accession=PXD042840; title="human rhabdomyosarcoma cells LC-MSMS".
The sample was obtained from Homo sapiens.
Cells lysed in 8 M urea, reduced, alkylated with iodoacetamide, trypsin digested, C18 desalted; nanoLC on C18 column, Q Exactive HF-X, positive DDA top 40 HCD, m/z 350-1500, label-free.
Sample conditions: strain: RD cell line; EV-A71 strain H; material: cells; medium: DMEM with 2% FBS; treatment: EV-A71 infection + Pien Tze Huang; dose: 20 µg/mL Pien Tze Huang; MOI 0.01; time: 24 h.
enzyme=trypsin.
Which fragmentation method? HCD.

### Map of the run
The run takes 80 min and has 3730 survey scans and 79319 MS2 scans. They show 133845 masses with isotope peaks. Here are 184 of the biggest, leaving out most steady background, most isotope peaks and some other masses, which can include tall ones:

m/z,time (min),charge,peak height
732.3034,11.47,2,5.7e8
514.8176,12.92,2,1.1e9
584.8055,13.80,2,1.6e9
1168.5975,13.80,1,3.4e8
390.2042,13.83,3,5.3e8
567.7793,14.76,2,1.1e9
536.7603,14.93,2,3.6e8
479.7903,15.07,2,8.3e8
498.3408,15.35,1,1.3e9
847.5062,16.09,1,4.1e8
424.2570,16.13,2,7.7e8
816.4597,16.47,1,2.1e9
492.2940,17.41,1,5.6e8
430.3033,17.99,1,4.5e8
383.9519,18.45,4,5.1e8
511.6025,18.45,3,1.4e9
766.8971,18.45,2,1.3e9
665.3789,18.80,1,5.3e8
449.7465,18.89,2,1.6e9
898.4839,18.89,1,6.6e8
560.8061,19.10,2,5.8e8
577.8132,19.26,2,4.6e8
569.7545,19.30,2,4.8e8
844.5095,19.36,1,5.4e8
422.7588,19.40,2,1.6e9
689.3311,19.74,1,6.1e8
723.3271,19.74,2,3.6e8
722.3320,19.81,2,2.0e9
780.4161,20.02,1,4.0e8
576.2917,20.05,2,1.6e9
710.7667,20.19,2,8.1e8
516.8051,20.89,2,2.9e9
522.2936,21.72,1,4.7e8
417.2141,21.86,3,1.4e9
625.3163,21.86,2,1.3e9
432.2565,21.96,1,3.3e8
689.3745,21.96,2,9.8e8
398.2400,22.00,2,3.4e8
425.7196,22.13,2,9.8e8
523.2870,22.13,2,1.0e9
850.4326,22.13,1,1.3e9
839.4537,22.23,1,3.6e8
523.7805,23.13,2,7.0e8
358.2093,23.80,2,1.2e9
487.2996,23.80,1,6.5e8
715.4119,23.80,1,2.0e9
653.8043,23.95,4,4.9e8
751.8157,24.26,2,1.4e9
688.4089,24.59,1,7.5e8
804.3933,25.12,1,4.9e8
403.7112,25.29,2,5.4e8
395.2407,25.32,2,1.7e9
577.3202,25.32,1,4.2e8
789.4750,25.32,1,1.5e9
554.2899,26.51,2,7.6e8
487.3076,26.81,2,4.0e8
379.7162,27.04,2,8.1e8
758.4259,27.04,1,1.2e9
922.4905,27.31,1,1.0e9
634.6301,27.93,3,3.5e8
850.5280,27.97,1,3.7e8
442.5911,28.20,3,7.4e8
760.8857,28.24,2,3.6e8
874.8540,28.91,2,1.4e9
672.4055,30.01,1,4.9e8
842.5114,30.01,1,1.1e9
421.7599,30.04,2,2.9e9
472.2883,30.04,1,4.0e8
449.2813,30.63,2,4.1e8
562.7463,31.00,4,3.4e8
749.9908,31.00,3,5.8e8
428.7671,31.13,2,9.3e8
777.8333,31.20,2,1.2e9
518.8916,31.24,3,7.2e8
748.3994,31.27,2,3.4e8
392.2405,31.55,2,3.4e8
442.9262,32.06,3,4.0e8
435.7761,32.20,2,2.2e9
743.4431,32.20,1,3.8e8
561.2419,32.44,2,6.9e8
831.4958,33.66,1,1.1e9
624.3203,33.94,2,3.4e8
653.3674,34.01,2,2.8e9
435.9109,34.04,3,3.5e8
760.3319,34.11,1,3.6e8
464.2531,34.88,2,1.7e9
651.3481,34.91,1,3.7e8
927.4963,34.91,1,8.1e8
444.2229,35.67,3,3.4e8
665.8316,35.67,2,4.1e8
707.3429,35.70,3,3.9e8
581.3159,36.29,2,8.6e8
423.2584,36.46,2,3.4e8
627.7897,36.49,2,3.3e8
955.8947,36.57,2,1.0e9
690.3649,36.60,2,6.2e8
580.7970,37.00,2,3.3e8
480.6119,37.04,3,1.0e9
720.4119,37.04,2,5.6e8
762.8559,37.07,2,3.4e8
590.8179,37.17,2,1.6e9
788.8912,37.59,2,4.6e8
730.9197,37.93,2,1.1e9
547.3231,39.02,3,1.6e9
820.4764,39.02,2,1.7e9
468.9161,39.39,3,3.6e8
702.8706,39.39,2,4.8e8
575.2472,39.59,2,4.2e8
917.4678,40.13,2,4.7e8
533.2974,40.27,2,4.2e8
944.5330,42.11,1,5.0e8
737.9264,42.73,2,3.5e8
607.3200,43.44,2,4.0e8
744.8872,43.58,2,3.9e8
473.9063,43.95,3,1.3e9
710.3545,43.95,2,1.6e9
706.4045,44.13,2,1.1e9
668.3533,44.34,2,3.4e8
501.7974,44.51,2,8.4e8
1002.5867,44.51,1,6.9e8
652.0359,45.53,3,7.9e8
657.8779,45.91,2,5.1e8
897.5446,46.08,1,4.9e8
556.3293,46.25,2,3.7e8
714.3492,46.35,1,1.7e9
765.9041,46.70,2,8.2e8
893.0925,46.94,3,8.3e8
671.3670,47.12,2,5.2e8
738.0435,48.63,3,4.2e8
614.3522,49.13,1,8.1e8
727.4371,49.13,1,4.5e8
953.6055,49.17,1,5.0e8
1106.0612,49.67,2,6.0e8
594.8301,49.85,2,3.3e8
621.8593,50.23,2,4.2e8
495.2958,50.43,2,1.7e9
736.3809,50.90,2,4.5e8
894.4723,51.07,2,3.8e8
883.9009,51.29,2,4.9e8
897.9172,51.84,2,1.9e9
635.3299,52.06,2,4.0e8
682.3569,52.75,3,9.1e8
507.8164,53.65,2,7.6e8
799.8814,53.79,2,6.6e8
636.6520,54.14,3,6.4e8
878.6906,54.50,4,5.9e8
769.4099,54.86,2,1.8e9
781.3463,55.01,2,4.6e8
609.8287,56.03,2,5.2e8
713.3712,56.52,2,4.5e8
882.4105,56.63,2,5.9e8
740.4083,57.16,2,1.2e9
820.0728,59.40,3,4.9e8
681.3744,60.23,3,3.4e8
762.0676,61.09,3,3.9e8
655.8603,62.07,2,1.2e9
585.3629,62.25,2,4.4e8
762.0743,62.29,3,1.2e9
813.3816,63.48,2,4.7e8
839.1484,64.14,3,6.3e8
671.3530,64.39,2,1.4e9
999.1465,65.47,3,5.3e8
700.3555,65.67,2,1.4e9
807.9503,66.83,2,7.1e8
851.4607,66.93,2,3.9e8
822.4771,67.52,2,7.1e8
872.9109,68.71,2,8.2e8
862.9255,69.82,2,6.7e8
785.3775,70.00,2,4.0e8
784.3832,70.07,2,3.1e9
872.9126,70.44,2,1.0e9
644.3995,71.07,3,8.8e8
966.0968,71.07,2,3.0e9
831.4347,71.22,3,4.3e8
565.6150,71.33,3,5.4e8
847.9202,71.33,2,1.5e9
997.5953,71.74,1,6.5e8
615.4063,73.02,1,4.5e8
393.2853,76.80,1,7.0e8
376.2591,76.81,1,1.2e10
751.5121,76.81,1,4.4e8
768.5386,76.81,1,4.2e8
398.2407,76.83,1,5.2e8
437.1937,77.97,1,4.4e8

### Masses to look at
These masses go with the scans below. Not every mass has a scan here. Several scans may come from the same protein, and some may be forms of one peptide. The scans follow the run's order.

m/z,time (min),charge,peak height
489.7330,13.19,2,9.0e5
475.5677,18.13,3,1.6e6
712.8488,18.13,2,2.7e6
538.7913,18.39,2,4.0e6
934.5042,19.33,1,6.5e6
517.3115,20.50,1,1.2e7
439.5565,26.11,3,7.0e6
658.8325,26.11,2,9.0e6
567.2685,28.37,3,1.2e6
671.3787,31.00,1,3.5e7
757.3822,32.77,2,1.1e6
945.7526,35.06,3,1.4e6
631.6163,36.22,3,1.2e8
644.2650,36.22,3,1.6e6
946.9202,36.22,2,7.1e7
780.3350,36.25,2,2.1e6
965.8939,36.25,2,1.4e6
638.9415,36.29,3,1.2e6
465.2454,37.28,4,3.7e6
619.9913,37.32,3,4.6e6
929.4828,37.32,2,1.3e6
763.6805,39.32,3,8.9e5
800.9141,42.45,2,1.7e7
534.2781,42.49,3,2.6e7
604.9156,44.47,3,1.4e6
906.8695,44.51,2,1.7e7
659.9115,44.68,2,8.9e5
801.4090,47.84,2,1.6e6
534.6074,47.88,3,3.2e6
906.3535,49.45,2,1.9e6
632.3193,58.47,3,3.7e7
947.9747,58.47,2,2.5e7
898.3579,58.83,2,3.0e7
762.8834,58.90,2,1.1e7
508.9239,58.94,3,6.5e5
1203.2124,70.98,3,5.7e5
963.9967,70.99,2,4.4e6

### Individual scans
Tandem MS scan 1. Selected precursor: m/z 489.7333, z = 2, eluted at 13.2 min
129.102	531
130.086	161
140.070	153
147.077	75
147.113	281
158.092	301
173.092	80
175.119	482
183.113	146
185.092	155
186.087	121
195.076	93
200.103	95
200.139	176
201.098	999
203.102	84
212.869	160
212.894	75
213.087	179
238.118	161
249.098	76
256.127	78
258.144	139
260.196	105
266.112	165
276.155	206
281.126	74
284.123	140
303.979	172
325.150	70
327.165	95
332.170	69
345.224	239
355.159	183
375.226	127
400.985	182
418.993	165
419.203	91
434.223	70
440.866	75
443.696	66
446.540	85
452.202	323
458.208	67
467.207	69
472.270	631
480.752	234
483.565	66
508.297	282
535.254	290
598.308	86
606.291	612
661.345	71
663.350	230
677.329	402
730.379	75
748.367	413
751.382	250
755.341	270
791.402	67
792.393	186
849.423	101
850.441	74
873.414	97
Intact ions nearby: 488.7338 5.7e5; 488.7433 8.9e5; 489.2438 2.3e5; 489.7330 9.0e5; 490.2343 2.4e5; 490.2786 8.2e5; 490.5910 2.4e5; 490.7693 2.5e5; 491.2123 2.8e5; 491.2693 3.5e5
What each peak is: 147.113 y1; 276.155 y2; 375.226 y3; 535.254 y4; 606.291 y5; 677.329 y6; 748.367 y7; 129.102 y1-H2O; 130.086 y1-NH3; 258.144 y2-H2O; 213.087 b2-H2O; 284.123 b3-H2O; 355.159 b4-H2O; 203.102 a2
Best hit: ETAAAC[Carbamidomethyl]VEK
Chance of being right: 0.99
From: Translin (TSN, Q15631)

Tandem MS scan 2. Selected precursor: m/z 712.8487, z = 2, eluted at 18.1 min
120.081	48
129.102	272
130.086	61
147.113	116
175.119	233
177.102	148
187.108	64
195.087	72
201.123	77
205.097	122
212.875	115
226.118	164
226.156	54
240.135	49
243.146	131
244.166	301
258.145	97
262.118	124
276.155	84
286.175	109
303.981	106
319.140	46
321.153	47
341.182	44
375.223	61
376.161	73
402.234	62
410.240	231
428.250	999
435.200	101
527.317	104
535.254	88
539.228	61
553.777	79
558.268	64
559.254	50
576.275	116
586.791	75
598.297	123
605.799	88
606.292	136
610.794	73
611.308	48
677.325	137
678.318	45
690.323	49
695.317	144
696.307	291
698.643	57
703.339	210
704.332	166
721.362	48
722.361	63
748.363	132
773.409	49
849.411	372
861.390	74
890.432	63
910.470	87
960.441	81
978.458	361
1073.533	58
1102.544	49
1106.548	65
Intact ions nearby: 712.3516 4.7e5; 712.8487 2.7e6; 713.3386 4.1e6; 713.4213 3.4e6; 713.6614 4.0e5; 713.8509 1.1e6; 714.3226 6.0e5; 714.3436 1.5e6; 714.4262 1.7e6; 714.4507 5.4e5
Compared with scan 1, this peptide measures about 446.23 Da heavier. The peaks in common include that scan's y1, y2, y3, y4 and y5.
What each peak is: 147.113 y1; 276.155 y2; 375.223 y3; 535.254 y4; 606.292 y5; 849.411 y8; 978.458 y9; 1106.548 y10; 553.777 y10^2; 610.794 y11^2; 205.097 b2; 319.140 b3; 576.275 b5; 677.325 b6; 748.363 b7; 890.432 b9; 129.102 y1-H2O; 130.086 y1-NH3; 258.145 y2-H2O; 960.441 y9-H2O; 558.268 b5-H2O; 559.254 b5-NH3; 177.102 a2; 704.332 p-NH3^2; 120.081 immonium F
Best hit: GFNKETAAAC[Carbamidomethyl]VEK
Chance of being right: 0.99
From: Translin (TSN, Q15631)

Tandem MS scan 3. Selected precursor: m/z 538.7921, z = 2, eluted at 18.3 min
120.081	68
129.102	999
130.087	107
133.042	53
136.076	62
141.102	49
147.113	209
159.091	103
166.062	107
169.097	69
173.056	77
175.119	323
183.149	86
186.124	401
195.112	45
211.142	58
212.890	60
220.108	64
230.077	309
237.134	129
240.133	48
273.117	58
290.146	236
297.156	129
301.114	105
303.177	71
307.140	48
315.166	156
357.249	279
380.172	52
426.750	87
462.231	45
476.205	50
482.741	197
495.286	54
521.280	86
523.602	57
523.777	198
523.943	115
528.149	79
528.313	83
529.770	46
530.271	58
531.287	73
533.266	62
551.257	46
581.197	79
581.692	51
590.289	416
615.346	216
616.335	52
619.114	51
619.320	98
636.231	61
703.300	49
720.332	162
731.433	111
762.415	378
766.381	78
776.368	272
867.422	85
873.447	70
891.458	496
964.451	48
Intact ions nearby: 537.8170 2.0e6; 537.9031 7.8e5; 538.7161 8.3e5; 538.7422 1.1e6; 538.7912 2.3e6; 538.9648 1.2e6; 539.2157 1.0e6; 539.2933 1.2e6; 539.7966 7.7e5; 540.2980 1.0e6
What each peak is: 147.113 y1; 357.249 y3; 528.313 y5; 615.346 y6; 762.415 y7; 891.458 y8; 186.124 b2; 315.166 b3; 462.231 b4; 720.332 b7; 129.102 y1-H2O; 130.087 y1-NH3; 873.447 y8-H2O; 169.097 b2-NH3; 297.156 b3-H2O; 703.300 b7-NH3; 530.271 p-NH3^2; 120.081 immonium F
Best hit: GKEFSGNPIK
Chance of being right: 0.99
From: RNA-binding protein FUS (FUS, P35637)

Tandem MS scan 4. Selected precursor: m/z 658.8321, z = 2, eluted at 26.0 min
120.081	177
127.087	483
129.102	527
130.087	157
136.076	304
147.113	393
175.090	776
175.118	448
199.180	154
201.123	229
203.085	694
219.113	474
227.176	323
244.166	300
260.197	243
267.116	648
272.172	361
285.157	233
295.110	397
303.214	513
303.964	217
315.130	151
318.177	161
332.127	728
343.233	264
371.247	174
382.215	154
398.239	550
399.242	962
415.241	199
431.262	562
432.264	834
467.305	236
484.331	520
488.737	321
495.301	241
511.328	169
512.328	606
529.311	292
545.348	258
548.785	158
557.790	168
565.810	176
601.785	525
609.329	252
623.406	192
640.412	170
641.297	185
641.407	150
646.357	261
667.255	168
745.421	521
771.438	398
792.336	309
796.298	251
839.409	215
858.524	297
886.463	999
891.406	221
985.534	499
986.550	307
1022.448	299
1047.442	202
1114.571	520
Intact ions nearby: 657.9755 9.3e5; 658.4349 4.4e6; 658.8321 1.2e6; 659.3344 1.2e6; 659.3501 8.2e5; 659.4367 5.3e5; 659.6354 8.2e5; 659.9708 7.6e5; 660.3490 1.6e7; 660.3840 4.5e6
What each peak is: 147.113 y1; 244.166 y2; 529.311 y4; 771.438 y6; 886.463 y7; 985.534 y8; 1114.571 y9; 557.790 y9^2; 203.085 b2; 332.127 b3; 129.102 y1-H2O; 130.087 y1-NH3; 548.785 y9-H2O^2; 641.297 b6-H2O; 175.090 a2
Best hit: AMEVDIEERPK
Chance of being right: 0.99
From: Nucleolar protein 16 (NOP16, Q9Y3C1)

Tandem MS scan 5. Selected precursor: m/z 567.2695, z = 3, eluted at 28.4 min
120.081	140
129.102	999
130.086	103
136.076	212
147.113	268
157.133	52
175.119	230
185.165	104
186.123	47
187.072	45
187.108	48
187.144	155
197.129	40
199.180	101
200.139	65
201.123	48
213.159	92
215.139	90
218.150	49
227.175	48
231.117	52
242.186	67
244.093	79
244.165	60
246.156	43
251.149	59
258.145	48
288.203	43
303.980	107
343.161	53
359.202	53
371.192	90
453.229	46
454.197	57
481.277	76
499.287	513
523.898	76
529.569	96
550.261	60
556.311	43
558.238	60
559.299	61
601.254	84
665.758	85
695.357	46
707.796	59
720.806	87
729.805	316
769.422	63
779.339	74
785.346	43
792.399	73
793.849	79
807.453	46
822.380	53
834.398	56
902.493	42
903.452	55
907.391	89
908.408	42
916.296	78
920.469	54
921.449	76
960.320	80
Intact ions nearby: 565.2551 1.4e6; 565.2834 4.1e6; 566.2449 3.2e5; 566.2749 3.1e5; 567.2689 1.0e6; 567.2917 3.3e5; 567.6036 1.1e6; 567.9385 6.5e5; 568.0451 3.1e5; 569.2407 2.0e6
What each peak is: 147.113 y1; 218.150 y2; 729.805 y14^2; 793.849 y15^2; 529.569 y15^3; 242.186 b2; 499.287 b5; 601.254 b11^2; 129.102 y1-H2O; 130.086 y1-NH3; 200.139 y2-H2O; 201.123 y2-NH3; 720.806 y14-H2O^2; 785.346 y15-NH3^2; 481.277 b5-H2O; 120.081 immonium F
Best hit: LKGEATVSFDDPPSAK with a calcium ion in place of two protons (+37.947 Da) (unlocalised)
Chance of being right: 0.40
Other possibilities: something else, probability 0.60
From: RNA-binding protein FUS (FUS, P35637), if the peptide is right

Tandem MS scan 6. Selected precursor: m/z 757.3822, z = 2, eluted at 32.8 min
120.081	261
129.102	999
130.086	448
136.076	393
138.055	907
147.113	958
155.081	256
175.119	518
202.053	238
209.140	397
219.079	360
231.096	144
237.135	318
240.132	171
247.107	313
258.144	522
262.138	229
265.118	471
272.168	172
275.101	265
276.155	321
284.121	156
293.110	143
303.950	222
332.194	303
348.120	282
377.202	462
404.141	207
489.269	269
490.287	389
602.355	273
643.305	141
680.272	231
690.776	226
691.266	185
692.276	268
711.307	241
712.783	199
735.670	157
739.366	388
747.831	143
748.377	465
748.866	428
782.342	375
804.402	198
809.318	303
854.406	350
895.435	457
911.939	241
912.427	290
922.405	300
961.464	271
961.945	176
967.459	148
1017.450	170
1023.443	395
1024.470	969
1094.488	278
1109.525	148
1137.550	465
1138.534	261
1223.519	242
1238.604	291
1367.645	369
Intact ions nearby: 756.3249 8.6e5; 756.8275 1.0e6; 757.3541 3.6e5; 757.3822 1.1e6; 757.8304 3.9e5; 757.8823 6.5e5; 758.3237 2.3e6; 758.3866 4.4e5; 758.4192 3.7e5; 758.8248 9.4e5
What each peak is: 147.113 y1; 276.155 y2; 377.202 y3; 490.287 y4; 711.307 b6; 782.342 b7; 895.435 b8; 1024.470 b9; 1137.550 b10; 1238.604 b11; 1367.645 b12; 129.102 y1-H2O; 130.086 y1-NH3; 258.144 y2-H2O; 155.081 a2; 748.377 p-H2O^2; 748.866 p-NH3^2
Best hit: [Gln->pyro-Glu]-QAQREDALELTEK
Chance of being right: 0.99
From: Nucleolar protein 14 (NOP14, P78316)

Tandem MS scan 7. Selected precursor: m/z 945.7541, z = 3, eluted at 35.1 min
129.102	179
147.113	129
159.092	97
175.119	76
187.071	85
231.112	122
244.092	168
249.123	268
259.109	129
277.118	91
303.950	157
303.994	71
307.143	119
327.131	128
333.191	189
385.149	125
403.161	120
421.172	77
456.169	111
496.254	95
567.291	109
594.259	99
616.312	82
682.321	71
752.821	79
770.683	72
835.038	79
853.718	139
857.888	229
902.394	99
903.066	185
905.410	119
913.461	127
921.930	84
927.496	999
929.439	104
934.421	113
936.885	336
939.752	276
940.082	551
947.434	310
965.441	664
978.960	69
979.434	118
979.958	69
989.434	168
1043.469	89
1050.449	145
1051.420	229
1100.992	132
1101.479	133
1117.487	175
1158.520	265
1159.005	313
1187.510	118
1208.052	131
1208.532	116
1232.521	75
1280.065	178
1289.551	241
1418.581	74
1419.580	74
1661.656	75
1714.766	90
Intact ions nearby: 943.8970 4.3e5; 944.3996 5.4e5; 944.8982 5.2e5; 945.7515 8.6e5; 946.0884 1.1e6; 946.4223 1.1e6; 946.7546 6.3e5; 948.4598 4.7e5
What each peak is: 147.113 y1; 307.143 y2; 1050.449 y8; 1187.510 y9; 594.259 y9^2; 752.821 y11^2; 1714.766 y13; 857.888 y13^2; 921.930 y14^2; 978.960 y15^2; 1043.469 y16^2; 1100.992 y17^2; 1158.520 y18^2; 1208.052 y19^2; 1280.065 y21^2; 853.718 y21^3; 277.118 b2; 421.172 b4; 129.102 y1-H2O; 259.109 b2-H2O; 403.161 b4-H2O; 249.123 a2; 939.752 p-H2O^3; 940.082 p-NH3^3; 159.092 immonium W
Best hit: EFGSVDDENKPIWMHAEEREEC[Carbamidomethyl]K
Chance of being right: 0.99
From: Kinesin light chain 1 (KLC1, Q07866)

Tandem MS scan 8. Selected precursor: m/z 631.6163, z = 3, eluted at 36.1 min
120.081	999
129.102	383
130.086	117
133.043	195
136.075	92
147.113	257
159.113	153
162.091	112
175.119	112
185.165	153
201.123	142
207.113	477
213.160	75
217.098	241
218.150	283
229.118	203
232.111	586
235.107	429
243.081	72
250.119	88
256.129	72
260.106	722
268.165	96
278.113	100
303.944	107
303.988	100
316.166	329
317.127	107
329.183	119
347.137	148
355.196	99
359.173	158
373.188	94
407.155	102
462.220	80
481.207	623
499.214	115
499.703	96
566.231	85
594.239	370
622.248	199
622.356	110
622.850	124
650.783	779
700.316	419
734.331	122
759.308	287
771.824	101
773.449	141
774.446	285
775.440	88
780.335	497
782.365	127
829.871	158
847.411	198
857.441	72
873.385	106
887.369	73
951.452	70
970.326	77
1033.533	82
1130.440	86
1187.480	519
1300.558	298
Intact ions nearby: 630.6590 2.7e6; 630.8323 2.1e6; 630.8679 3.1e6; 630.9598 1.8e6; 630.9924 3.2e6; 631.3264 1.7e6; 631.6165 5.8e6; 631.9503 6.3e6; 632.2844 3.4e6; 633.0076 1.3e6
What each peak is: 147.113 y1; 218.150 y2; 462.220 y4; 622.248 y5; 759.308 y6; 887.369 y7; 1130.440 y9; 1187.480 y10; 594.239 y10^2; 1300.558 y11; 650.783 y11^2; 700.316 y12^2; 780.335 y13^2; 829.871 y14^2; 873.385 y15^2; 235.107 b2; 129.102 y1-H2O; 130.086 y1-NH3; 201.123 y2-NH3; 329.183 y3-H2O; 499.214 y8-H2O^2; 499.703 y8-NH3^2; 771.824 y13-NH3^2; 217.098 b2-H2O; 316.166 b3-H2O; 207.113 a2; 185.165 internal VL-CO; 213.160 internal VL; 232.111 internal VC[Carbamidomethyl]-CO; 260.106 internal VC[Carbamidomethyl]; 347.137 internal SVC[Carbamidomethyl]; 359.173 internal VC[Carbamidomethyl]V; 373.188 internal C[Carbamidomethyl]VL; 120.081 immonium F; 133.043 immonium C(cam)
Best hit: FSVC[Carbamidomethyl]VLGDQQHC[Carbamidomethyl]DEAK
Chance of being right: 0.99
From: Large ribosomal subunit protein uL1 (RPL10A, P62906)

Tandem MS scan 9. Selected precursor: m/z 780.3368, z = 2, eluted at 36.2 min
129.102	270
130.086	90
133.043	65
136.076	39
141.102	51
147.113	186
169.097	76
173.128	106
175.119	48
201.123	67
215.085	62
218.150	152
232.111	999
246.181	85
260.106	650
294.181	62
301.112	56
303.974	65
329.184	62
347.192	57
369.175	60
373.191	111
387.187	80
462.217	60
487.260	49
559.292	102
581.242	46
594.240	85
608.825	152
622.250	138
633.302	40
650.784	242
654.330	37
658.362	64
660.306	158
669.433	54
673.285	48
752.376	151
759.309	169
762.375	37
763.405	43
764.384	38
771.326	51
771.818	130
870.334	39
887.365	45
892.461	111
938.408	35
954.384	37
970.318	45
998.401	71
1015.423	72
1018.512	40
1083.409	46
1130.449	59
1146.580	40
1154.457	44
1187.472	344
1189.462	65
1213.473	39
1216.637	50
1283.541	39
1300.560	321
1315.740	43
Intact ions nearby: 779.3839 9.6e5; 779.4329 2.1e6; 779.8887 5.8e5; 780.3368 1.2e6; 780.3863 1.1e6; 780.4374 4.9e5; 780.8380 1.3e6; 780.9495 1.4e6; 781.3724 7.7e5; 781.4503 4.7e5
Against scan 8, the neutral mass is about 333.17 Da lighter. Recurring here: that scan's y5, y6, y7, y9, y10, y10^2, y11 and y11^2.
What each peak is: 147.113 y1; 218.150 y2; 347.192 y3; 462.217 y4; 622.250 y5; 759.309 y6; 887.365 y7; 1015.423 y8; 1130.449 y9; 1187.472 y10; 594.240 y10^2; 1300.560 y11; 650.784 y11^2; 260.106 b2; 373.191 b3; 938.408 b8; 1213.473 b10; 129.102 y1-H2O; 130.086 y1-NH3; 201.123 y2-NH3; 329.184 y3-H2O; 870.334 y7-NH3; 998.401 y8-NH3; 1283.541 y11-NH3; 133.043 a1; 232.111 a2; 771.326 p-H2O^2; 771.818 p-NH3^2; 301.112 internal GDQ
Best hit: C[Carbamidomethyl]VLGDQQHC[Carbamidomethyl]DEAK
Chance of being right: 0.99
From: Large ribosomal subunit protein uL1 (RPL10A, P62906)

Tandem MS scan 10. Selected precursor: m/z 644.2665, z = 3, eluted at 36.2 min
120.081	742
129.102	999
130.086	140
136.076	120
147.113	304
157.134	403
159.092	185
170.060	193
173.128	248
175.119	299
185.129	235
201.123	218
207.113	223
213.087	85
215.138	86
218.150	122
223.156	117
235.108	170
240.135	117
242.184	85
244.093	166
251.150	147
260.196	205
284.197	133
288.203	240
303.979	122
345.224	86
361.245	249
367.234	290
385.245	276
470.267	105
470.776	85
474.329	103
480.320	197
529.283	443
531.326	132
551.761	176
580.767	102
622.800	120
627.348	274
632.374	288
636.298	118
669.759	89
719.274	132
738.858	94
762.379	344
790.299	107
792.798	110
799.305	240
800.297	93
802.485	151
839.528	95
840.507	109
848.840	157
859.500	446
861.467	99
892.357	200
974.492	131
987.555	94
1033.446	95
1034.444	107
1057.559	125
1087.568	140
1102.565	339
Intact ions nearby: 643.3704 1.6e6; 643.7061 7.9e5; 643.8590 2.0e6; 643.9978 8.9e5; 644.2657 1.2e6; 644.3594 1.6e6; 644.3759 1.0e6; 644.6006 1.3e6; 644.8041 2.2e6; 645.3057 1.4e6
Relative to scan 8, this peptide measures about 37.95 Da heavier. Shared peaks include that scan's b2, y1 and y2. Shifted by that mass, divided by the ion's charge: that scan's y11^2 to 669.759, y13^2 to 799.305, y14^2 to 848.840, y15^2 to 892.357.
What each peak is: 147.113 y1; 218.150 y2; 669.759 y11^2; 799.305 y13^2; 848.840 y14^2; 892.357 y15^2; 235.108 b2; 636.298 b11^2; 792.798 b13^2; 129.102 y1-H2O; 130.086 y1-NH3; 201.123 y2-NH3; 790.299 y13-H2O^2; 207.113 a2; 120.081 immonium F
Best hit: FSVC[Carbamidomethyl]VLGDQQHC[Carbamidomethyl]DEAK with a calcium ion in place of two protons (+37.947 Da); the site is not settled
Chance of being right: 0.90
From: Large ribosomal subunit protein uL1 (RPL10A, P62906)

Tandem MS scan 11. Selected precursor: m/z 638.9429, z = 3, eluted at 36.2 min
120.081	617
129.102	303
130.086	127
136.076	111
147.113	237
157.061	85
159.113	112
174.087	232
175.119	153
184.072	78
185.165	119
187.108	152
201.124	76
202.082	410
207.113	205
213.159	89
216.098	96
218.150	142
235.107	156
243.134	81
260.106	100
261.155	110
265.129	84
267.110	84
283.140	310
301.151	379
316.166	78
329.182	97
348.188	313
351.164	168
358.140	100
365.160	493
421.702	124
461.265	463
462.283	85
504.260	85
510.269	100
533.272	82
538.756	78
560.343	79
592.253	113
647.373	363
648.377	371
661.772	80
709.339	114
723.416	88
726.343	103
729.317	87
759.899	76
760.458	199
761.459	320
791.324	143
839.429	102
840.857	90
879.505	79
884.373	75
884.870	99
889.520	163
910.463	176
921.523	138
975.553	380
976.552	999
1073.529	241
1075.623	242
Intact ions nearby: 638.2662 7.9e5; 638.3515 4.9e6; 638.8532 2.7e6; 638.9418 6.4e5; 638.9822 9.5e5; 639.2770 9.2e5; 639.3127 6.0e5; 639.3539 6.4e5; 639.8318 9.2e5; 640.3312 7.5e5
What each peak is: 147.113 y1; 218.150 y2; 661.772 y11^2; 791.324 y13^2; 840.857 y14^2; 884.373 y15^2; 235.107 b2; 129.102 y1-H2O; 130.086 y1-NH3; 201.124 y2-NH3; 329.182 y3-H2O; 316.166 b3-H2O; 207.113 a2; 120.081 immonium F; 884.870 y15^2 isotope
Best hit: FSVC[Carbamidomethyl]VLGDQQHC[Carbamidomethyl]DEAK plus a sodium ion in place of a proton (+21.982 Da), site not determined
Chance of being right: 0.40
Other possibilities: something else, probability 0.60
From: Large ribosomal subunit protein uL1 (RPL10A, P62906), if the peptide is right

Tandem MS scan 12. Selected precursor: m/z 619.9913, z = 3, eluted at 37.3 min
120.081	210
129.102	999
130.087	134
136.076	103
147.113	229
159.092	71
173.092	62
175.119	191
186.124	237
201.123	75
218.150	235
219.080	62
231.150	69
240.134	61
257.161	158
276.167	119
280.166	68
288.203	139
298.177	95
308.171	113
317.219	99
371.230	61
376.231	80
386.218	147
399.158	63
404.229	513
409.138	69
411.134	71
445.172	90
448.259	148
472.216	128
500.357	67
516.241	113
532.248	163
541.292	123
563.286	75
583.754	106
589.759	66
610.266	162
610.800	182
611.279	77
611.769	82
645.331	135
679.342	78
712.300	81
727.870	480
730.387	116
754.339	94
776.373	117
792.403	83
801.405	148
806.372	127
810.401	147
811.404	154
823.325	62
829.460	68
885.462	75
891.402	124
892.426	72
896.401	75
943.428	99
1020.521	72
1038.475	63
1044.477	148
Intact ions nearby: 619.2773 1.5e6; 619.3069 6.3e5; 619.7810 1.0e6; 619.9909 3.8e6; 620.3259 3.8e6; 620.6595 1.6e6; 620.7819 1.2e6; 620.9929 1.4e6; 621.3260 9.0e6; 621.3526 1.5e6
What each peak is: 147.113 y1; 218.150 y2; 317.219 y3; 448.259 y4; 563.286 y5; 806.372 y7; 943.428 y8; 472.216 y8^2; 1044.477 y9; 679.342 y12^2; 727.870 y13^2; 801.405 y14^2; 257.161 b3; 404.229 b4; 129.102 y1-H2O; 130.087 y1-NH3; 201.123 y2-NH3; 792.403 y14-H2O^2; 240.134 b3-NH3; 120.081 b3-H2O^2; 386.218 b4-H2O; 376.231 a4; 280.166 internal PSL-H2O; 298.177 internal PSL
Best hit: AGKFPSLLTHNEN[Deamidated]MVAK
Chance of being right: 0.95
From: Large ribosomal subunit protein uL1 (RPL10A, P62906)

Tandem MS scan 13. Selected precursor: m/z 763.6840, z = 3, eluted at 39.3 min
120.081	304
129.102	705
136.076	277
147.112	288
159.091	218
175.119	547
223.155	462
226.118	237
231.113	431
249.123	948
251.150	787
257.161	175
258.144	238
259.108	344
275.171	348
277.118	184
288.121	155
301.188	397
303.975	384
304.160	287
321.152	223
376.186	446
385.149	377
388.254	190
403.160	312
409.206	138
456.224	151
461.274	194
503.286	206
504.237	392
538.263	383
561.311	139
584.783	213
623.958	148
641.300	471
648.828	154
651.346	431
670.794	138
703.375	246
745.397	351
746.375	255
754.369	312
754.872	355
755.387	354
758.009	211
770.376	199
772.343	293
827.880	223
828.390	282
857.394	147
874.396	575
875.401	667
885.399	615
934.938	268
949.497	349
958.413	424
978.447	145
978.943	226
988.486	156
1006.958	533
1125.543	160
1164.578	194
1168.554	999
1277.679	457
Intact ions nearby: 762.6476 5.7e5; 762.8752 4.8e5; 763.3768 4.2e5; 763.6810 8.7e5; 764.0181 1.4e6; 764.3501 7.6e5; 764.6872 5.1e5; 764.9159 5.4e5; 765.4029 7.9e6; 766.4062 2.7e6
Compared with scan 7, the neutral mass is about 546.21 Da lighter. Recurring here: scan 7's b2. Moved by the same mass, divided by the ion's charge: scan 7's y8 to 504.237 (y4 here), y9 to 641.300 (y5 here), y9^2 to 321.152 (y5^2 here), y13 to 1168.554 (y9 here), y13^2 to 584.783 (y9^2 here).
What each peak is: 175.119 y1; 304.160 y2; 504.237 y4; 641.300 y5; 321.152 y5^2; 772.343 y6; 958.413 y7; 1168.554 y9; 584.783 y9^2; 648.828 y10^2; 770.376 y12^2; 827.880 y13^2; 885.399 y14^2; 934.938 y15^2; 978.447 y16^2; 1006.958 y17^2; 277.118 b2; 259.108 b2-H2O; 403.160 b4-H2O; 249.123 a2; 758.009 p-NH3^3; 120.081 immonium F; 159.091 immonium W; 978.943 y16^2 isotope
Best hit: EFGSVDDENKPIWMHAEER
Chance of being right: 0.99
From: Kinesin light chain 1 (KLC1, Q07866)

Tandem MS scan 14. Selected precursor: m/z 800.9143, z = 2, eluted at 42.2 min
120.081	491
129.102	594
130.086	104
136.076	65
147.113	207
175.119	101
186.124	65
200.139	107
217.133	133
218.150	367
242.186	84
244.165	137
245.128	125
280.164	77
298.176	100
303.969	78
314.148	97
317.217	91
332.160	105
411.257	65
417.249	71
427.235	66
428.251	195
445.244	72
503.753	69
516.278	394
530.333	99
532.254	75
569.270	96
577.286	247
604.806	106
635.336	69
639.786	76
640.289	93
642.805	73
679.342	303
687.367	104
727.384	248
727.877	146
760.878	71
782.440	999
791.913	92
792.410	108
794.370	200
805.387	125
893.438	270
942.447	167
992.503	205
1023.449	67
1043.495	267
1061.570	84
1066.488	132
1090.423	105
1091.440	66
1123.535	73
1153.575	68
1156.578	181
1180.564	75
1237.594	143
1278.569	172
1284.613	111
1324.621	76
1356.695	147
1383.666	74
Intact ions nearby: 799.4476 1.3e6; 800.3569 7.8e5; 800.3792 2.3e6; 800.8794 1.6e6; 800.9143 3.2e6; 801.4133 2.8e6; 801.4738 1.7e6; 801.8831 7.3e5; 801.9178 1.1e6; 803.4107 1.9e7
Compared with scan 12, this peptide measures about 257.14 Da lighter. Recurring here: that scan's y1, y2 and y3.
What each peak is: 147.113 y1; 218.150 y2; 317.217 y3; 805.387 y7; 942.447 y8; 1043.495 y9; 1156.578 y10; 635.336 y11^2; 1356.695 y12; 727.384 y13^2; 245.128 b2; 332.160 b3; 445.244 b4; 577.286 b10^2; 1284.613 b11; 642.805 b11^2; 1383.666 b12; 129.102 y1-H2O; 130.086 y1-NH3; 200.139 y2-H2O; 314.148 b3-H2O; 427.235 b4-H2O; 217.133 a2; 417.249 a4; 791.913 p-H2O^2; 280.164 internal PSL-H2O; 298.176 internal PSL; 120.081 immonium F; 792.410 p-H2O^2 isotope
Best hit: FPSLLTHNENMVAK
Chance of being right: 0.99
From: Large ribosomal subunit protein uL1 (RPL10A, P62906)
Another precursor seems to contribute: AGFSGGMVVDYPNSAK, 2+, precursor 800.38. Ions: 516.278 y5; 679.342 y6; 794.370 y7; 893.438 y8; 992.503 y9; 1180.564 y11; 1237.594 y12; 1324.621 y13

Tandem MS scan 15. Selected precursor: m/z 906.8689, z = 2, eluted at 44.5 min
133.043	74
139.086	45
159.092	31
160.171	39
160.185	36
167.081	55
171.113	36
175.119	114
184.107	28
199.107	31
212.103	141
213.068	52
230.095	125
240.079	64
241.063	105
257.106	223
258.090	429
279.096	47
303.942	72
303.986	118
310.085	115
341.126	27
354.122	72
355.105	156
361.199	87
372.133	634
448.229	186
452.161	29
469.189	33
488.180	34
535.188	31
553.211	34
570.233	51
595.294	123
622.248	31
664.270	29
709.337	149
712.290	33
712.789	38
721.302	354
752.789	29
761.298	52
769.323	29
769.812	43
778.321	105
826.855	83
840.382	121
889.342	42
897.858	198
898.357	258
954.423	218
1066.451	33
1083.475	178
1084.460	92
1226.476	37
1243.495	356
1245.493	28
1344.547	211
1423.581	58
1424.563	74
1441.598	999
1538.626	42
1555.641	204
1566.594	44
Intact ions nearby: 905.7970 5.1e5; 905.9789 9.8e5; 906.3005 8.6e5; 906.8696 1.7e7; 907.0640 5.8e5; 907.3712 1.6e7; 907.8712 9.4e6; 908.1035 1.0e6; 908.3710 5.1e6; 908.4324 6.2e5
What each peak is: 175.119 y1; 361.199 y2; 448.229 y3; 595.294 y4; 709.337 y5; 840.382 y6; 954.423 y7; 1083.475 y8; 1243.495 y9; 622.248 y9^2; 1344.547 y10; 1441.598 y11; 721.302 y11^2; 1555.641 y12; 778.321 y12^2; 826.855 y13^2; 258.090 b2; 372.133 b3; 469.189 b4; 570.233 b5; 1226.476 y9-NH3; 1423.581 y11-H2O; 1424.563 y11-NH3; 712.290 y11-H2O^2; 712.789 y11-NH3^2; 1538.626 y12-NH3; 769.323 y12-H2O^2; 769.812 y12-NH3^2; 240.079 b2-H2O; 354.122 b3-H2O; 355.105 b3-NH3; 452.161 b4-NH3; 553.211 b5-NH3; 133.043 a1; 230.095 a2; 897.858 p-H2O^2; 898.357 p-NH3^2; 171.113 internal PT-CO; 184.107 internal PN-CO; 199.107 internal PT; 212.103 internal PN; 488.180 internal PTC[Carbamidomethyl]E; 159.092 immonium W
Best hit: C[Carbamidomethyl]PNPTC[Carbamidomethyl]ENMNFSWR
Chance of being right: 0.99
From: RNA-binding protein FUS (FUS, P35637)

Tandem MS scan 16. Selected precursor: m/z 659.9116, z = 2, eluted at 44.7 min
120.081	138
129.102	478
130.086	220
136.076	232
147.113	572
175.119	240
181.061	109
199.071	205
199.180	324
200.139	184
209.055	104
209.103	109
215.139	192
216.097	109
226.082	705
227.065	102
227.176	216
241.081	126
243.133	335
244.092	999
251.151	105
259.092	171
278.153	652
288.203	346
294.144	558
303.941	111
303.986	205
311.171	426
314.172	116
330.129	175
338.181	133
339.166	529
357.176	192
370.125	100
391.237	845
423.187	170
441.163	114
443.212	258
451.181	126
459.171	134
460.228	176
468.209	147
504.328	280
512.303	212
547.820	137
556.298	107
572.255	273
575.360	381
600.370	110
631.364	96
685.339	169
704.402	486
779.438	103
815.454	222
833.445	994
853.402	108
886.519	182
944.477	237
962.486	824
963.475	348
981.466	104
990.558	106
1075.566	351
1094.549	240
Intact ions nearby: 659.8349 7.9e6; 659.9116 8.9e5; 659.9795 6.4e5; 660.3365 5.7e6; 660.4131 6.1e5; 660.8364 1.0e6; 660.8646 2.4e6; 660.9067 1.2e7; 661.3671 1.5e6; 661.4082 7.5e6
What each peak is: 147.113 y1; 600.370 y5; 243.133 b2; 129.102 y1-H2O; 130.086 y1-NH3; 215.139 a2
Best hit: ELIHLLPIKDK
Chance of being right: 0.90
From: Nucleolar complex protein 3 homolog (NOC3L, Q8WTT2)
Another precursor seems to contribute: ENLEEEAIIMK, 2+, precursor 659.83. Ions: 244.092 b2; 278.153 y2; 357.176 b3; 391.237 y3; 575.360 y5; 704.402 y6; 833.445 y7; 962.486 y8; 1075.566 y9

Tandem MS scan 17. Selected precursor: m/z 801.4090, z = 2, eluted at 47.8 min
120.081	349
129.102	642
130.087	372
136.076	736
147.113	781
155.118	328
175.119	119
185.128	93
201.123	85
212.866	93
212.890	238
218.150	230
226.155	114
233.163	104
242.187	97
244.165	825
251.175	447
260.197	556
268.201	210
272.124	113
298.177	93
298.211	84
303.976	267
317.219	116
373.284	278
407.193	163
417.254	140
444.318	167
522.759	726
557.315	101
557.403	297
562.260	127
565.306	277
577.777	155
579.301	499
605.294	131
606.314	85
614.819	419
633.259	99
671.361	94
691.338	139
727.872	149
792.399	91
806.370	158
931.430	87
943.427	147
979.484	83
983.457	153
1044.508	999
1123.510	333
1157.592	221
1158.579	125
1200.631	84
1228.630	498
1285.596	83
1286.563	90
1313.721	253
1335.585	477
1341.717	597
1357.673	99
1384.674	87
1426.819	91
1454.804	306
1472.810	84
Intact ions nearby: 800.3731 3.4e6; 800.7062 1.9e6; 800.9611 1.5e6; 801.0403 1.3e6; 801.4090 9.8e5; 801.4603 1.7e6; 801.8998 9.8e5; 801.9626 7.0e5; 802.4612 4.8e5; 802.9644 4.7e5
Relative to scan 14, the neutral mass is about 0.99 Da heavier. Shared peaks include that scan's y1, y2 and y3. Shifted by that mass, divided by the ion's charge: scan 14's b10^2 to 577.777, b11 to 1285.596, b12 to 1384.674, y7 to 806.370, y8 to 943.427.
What each peak is: 147.113 y1; 218.150 y2; 317.219 y3; 691.338 y6; 806.370 y7; 943.427 y8; 1357.673 y12; 727.872 y13^2; 577.777 b10^2; 1285.596 b11; 1384.674 b12; 129.102 y1-H2O; 130.087 y1-NH3; 201.123 y2-NH3; 792.399 p-H2O^2; 120.081 immonium F
Best hit: FPSLLTHN[Deamidated]ENMVAK
Chance of being right: 0.95
From: Large ribosomal subunit protein uL1 (RPL10A, P62906)

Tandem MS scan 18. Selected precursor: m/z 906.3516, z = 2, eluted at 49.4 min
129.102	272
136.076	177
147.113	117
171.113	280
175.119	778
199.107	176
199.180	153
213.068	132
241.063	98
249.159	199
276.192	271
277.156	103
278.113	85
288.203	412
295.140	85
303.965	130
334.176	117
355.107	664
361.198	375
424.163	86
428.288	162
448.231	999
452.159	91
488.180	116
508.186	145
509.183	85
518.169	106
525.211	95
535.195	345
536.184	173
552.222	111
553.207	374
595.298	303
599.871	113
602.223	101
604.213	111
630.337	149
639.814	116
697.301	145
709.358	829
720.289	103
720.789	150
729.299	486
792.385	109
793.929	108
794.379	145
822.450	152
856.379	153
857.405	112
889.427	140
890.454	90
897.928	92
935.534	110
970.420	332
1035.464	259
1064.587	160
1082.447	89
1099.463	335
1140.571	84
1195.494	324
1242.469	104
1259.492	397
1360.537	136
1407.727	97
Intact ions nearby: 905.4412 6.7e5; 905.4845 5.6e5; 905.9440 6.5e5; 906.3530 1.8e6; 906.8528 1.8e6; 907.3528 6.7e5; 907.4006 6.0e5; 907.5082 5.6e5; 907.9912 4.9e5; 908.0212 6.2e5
Compared with scan 15, the neutral mass is about 1.03 Da lighter. Shared peaks include that scan's y1, y2, y3 and y4.
What each peak is: 175.119 y1; 361.198 y2; 448.231 y3; 595.298 y4; 856.379 y6; 970.420 y7; 1099.463 y8; 1259.492 y9; 1360.537 y10; 729.299 y11^2; 241.063 b2; 355.107 b3; 452.159 b4; 553.207 b5; 1035.464 y8-CH4SO; 1195.494 y9-CH4SO; 1242.469 y9-NH3; 697.301 y11-CH4SO^2; 720.289 y11-H2O^2; 720.789 y11-NH3^2; 535.195 b5-H2O; 536.184 b5-NH3; 213.068 a2; 424.163 a4; 525.211 a5; 171.113 internal PT-CO; 199.107 internal PT; 488.180 internal PTC[Carbamidomethyl]E; 602.223 internal PTC[Carbamidomethyl]EN
Best hit: C[Pyro-carbamidomethyl]PNPTC[Carbamidomethyl]ENM[Oxidation]NFSWR
Chance of being right: 0.75
Other possibilities: something else, probability 0.25
From: RNA-binding protein FUS (FUS, P35637), if the peptide is right

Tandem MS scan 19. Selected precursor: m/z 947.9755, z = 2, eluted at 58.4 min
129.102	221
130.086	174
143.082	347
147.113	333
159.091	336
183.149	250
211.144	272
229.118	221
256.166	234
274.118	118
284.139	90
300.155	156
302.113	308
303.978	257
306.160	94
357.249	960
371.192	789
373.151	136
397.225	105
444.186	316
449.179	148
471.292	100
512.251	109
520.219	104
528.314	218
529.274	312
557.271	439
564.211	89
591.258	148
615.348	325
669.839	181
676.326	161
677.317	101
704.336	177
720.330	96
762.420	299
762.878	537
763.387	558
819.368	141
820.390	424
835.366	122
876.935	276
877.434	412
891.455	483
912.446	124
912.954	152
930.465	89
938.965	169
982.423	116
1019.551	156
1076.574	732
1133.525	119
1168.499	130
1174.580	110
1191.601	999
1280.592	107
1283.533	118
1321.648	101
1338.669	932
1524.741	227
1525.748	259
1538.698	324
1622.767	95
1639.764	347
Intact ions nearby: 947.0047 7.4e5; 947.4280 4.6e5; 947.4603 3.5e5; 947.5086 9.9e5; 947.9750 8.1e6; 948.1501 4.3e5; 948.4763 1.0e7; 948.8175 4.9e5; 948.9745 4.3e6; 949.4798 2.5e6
Relative to scan 3, the neutral mass is about 818.37 Da heavier. Shared peaks include that scan's y1, y3, y5, y6, y7 and y8. Shifted by that mass: that scan's b3 to 1133.525 (b10 here), b4 to 1280.592 (b11 here), b7 to 1538.698 (b14 here).
What each peak is: 147.113 y1; 357.249 y3; 471.292 y4; 528.314 y5; 615.348 y6; 762.420 y7; 891.455 y8; 1019.551 y9; 1076.574 y10; 1191.601 y11; 1338.669 y12; 669.839 y12^2; 1524.741 y13; 762.878 y13^2; 1639.764 y14; 820.390 y14^2; 876.935 y15^2; 912.446 y16^2; 143.082 b2; 256.166 b3; 371.192 b4; 557.271 b5; 704.336 b6; 819.368 b7; 1133.525 b10; 1280.592 b11; 1538.698 b14; 129.102 y1-H2O; 130.086 y1-NH3; 1174.580 y11-NH3; 1321.648 y12-NH3; 529.274 a5; 938.965 p-H2O^2; 183.149 internal PI-CO; 211.144 internal PI; 229.118 internal ID; 274.118 internal DW-CO; 300.155 internal AID; 302.113 internal DW; 449.179 internal DWF; 564.211 internal DWFD; 159.091 immonium W; 763.387 y13^2 isotope; 877.434 y15^2 isotope; 912.954 y16^2 isotope; 1525.748 y13 isotope
Best hit: AAIDWFDGKEFSGNPIK
Chance of being right: 0.99
From: RNA-binding protein FUS (FUS, P35637)

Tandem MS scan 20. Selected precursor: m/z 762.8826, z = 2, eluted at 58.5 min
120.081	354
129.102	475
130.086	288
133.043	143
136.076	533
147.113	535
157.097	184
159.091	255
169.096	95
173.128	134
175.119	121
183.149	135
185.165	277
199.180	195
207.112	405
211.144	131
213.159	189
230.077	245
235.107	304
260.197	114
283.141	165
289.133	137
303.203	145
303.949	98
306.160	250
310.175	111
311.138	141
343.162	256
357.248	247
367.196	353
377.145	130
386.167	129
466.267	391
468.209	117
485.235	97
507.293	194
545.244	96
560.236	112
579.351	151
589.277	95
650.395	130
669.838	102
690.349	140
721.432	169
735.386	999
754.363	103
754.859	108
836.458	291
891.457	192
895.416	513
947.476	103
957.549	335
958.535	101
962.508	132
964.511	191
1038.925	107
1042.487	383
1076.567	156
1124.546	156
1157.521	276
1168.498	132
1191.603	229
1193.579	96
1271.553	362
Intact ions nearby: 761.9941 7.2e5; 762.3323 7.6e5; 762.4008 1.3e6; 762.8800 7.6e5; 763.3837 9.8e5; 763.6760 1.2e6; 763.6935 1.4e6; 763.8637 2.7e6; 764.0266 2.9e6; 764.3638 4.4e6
Against scan 19, the neutral mass is about 370.19 Da lighter. The peaks in common include scan 19's y1, y3, y8, y10, y11 and y12^2. Shifted by that mass: scan 19's b14 to 1168.498 (b10 here).
What each peak is: 147.113 y1; 260.197 y2; 357.248 y3; 891.457 y8; 1076.567 y10; 1191.603 y11; 669.838 y12^2; 1168.498 b10; 129.102 y1-H2O; 130.086 y1-NH3; 306.160 a2; 754.363 p-NH3^2; 120.081 immonium F; 159.091 immonium W; 754.859 p-NH3^2 isotope
Best hit: WFDGKEFSGNPIK
Chance of being right: 0.99
From: RNA-binding protein FUS (FUS, P35637)

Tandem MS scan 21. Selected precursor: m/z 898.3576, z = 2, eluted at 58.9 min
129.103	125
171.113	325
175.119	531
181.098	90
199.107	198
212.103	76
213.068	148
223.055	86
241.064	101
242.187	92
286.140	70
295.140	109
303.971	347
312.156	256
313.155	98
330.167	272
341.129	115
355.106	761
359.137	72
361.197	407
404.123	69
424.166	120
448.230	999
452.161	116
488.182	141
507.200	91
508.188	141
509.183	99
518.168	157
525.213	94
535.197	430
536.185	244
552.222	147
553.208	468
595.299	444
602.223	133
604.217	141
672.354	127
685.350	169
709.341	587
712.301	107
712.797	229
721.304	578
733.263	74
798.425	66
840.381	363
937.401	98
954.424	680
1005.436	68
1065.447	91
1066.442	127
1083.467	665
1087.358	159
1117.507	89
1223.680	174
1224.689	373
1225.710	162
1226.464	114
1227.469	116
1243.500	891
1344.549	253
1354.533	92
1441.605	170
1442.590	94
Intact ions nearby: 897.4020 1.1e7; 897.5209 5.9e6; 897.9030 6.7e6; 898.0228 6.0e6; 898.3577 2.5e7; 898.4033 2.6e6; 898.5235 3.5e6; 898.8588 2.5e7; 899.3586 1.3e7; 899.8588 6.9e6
Compared with scan 15, this peptide measures about 17.02 Da lighter. Recurring here: scan 15's y5, y6, y7, y8, y9, y10, y11 and y11^2. Shifted by that mass: that scan's b2 to 241.064, b3 to 355.106, b4 to 452.161, b5 to 553.208.
What each peak is: 175.119 y1; 361.197 y2; 448.230 y3; 595.299 y4; 709.341 y5; 840.381 y6; 954.424 y7; 1083.467 y8; 1243.500 y9; 1344.549 y10; 1441.605 y11; 721.304 y11^2; 241.064 b2; 355.106 b3; 452.161 b4; 553.208 b5; 1087.358 b9; 937.401 y7-NH3; 1065.447 y8-H2O; 1066.442 y8-NH3; 1226.464 y9-NH3; 712.301 y11-H2O^2; 223.055 b2-H2O; 535.197 b5-H2O; 536.185 b5-NH3; 213.068 a2; 424.166 a4; 525.213 a5; 171.113 internal PT-CO; 181.098 internal PT-H2O; 199.107 internal PT; 212.103 internal PN; 341.129 internal PTC[Carbamidomethyl]-H2O; 359.137 internal PTC[Carbamidomethyl]; 404.123 internal C[Carbamidomethyl]EN; 488.182 internal PTC[Carbamidomethyl]E; 507.200 internal NMNF; 602.223 internal PTC[Carbamidomethyl]EN; 733.263 internal PTC[Carbamidomethyl]ENM; 1227.469 y9-NH3 isotope
Best hit: C[Pyro-carbamidomethyl]PNPTC[Carbamidomethyl]ENMNFSWR
Chance of being right: 0.75
Other possibilities: something else, probability 0.25
From: RNA-binding protein FUS (FUS, P35637), if the peptide is right

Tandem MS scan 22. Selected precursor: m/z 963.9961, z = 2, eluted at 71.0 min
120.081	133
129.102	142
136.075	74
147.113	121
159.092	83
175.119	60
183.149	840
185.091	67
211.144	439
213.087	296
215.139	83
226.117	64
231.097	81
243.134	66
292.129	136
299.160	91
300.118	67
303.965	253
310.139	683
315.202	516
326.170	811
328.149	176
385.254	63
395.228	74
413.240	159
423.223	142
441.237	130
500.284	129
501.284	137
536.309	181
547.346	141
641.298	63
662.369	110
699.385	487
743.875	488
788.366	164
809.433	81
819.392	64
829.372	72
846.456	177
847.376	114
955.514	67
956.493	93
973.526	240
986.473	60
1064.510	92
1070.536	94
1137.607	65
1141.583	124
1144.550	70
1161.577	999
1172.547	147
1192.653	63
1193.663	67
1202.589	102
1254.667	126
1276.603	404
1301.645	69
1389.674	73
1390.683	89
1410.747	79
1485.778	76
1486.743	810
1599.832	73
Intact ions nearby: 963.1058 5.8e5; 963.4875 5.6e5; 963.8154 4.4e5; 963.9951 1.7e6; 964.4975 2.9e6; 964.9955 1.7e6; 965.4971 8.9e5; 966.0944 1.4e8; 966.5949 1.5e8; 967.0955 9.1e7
What each peak is: 147.113 y1; 315.202 y3; 501.284 y4; 699.385 y6; 846.456 y7; 1064.510 y9; 1161.577 y10; 1276.603 y11; 1389.674 y12; 1486.743 y13; 743.875 y13^2; 1599.832 y14; 231.097 b2; 328.149 b3; 441.237 b4; 129.102 y1-H2O; 1144.550 y10-NH3; 213.087 b2-H2O; 310.139 b3-H2O; 423.223 b4-H2O; 413.240 a4; 183.149 internal PL-CO; 185.091 internal PS; 211.144 internal PL; 300.118 internal DPS; 326.170 internal PID; 536.309 internal PLPID; 641.298 internal PIDPSM; 120.081 immonium F; 159.092 immonium W; 1390.683 y12 isotope
Best hit: ETPLPIDPSMFPTWPAK
Chance of being right: 0.90
From: Cyclin-dependent kinase 11B (CDK11B, P21127) (or a close relative)

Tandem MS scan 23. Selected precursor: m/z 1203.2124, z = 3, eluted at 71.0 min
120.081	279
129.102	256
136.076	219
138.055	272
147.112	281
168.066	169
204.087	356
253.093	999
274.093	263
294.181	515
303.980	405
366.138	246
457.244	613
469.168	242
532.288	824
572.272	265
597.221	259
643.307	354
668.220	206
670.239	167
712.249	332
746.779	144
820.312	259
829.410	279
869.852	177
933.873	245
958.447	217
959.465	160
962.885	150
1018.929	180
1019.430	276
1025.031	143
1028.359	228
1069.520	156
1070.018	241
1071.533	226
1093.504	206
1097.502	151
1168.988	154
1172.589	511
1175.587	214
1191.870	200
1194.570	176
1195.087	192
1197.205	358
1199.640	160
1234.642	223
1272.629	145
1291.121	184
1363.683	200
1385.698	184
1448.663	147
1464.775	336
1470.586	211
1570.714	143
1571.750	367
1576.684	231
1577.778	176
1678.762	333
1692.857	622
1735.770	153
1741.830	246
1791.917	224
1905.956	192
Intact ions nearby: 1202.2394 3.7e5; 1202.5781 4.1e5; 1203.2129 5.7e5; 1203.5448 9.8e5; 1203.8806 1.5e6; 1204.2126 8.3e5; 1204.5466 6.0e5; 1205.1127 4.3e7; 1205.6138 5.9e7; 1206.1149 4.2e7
What each peak is: none made
Best hit: no reliable match

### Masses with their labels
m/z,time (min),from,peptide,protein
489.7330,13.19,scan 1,ETAAAC[Carbamidomethyl]VEK,TSN
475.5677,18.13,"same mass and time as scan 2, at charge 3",GFNKETAAAC[Carbamidomethyl]VEK,TSN
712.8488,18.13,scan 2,GFNKETAAAC[Carbamidomethyl]VEK,TSN
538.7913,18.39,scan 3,GKEFSGNPIK,FUS
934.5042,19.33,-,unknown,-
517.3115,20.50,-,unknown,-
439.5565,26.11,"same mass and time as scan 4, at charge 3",AMEVDIEERPK,NOP16
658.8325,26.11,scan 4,AMEVDIEERPK,NOP16
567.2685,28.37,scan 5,LKGEATVSFDDPPSAK with a calcium ion in place of two protons (+37.947 Da) (unlocalised) (only a guess),"FUS, if the peptide is right"
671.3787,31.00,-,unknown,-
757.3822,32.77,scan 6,[Gln->pyro-Glu]-QAQREDALELTEK,NOP14
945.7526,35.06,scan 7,EFGSVDDENKPIWMHAEEREEC[Carbamidomethyl]K,KLC1
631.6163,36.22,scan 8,FSVC[Carbamidomethyl]VLGDQQHC[Carbamidomethyl]DEAK,RPL10A
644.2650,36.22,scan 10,FSVC[Carbamidomethyl]VLGDQQHC[Carbamidomethyl]DEAK with a calcium ion in place of two protons (+37.947 Da); the site is not settled,RPL10A
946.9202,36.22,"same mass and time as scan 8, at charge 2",FSVC[Carbamidomethyl]VLGDQQHC[Carbamidomethyl]DEAK,RPL10A
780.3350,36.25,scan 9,C[Carbamidomethyl]VLGDQQHC[Carbamidomethyl]DEAK,RPL10A
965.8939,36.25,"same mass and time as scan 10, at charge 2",FSVC[Carbamidomethyl]VLGDQQHC[Carbamidomethyl]DEAK + a calcium ion in place of two protons (+37.947 Da) (site open),RPL10A
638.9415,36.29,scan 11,FSVC[Carbamidomethyl]VLGDQQHC[Carbamidomethyl]DEAK with a sodium ion in place of a proton (+21.982 Da) (unlocalised) (only a guess),"RPL10A, if the peptide is right"
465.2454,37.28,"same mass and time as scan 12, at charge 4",AGKFPSLLTHNEN[Deamidated]MVAK,RPL10A
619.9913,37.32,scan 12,AGKFPSLLTHNEN[Deamidated]MVAK,RPL10A
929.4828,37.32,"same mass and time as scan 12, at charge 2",AGKFPSLLTHNEN[Deamidated]MVAK,RPL10A
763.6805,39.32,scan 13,EFGSVDDENKPIWMHAEER,KLC1
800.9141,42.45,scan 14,FPSLLTHNENMVAK,RPL10A
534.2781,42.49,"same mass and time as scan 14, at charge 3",FPSLLTHNENMVAK,RPL10A
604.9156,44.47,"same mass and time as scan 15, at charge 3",C[Carbamidomethyl]PNPTC[Carbamidomethyl]ENMNFSWR,FUS
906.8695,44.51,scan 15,C[Carbamidomethyl]PNPTC[Carbamidomethyl]ENMNFSWR,FUS
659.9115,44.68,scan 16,ELIHLLPIKDK,NOC3L
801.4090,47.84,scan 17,FPSLLTHN[Deamidated]ENMVAK,RPL10A
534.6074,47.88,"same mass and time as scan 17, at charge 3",FPSLLTHN[Deamidated]ENMVAK,RPL10A
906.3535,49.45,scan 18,C[Pyro-carbamidomethyl]PNPTC[Carbamidomethyl]ENM[Oxidation]NFSWR (uncertain),"FUS, if the peptide is right"
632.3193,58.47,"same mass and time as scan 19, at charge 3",AAIDWFDGKEFSGNPIK,FUS
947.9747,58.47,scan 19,AAIDWFDGKEFSGNPIK,FUS
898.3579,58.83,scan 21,C[Pyro-carbamidomethyl]PNPTC[Carbamidomethyl]ENMNFSWR (uncertain),"FUS, if the peptide is right"
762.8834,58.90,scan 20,WFDGKEFSGNPIK,FUS
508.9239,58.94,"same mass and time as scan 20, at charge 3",WFDGKEFSGNPIK,FUS
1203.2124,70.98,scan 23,unknown,-
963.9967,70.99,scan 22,ETPLPIDPSMFPTWPAK,CDK11B (or a close relative)

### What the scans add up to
- Scans 1 and 2: 2 peptides of Translin (TSN, Q15631). These scans cover residues 216-228 of its 228 residues.
- Scans 3, 15, 19 and 20: 4 peptides of RNA-binding protein FUS (FUS, P35637). These scans cover residues 349-365 and 428-441 of its 526 residues. Scans 5, 18 and 21 may belong here too.
- Scans 7 and 13: 2 peptides of Kinesin light chain 1 (KLC1, Q07866). These scans cover residues 415-437 of its 573 residues.
- Scans 8, 9, 10, 12, 14 and 17: 4 peptides of Large ribosomal subunit protein uL1 (RPL10A, P62906). These scans cover residues 63-78 and 131-147 of its 217 residues. Scan 11 may belong here too.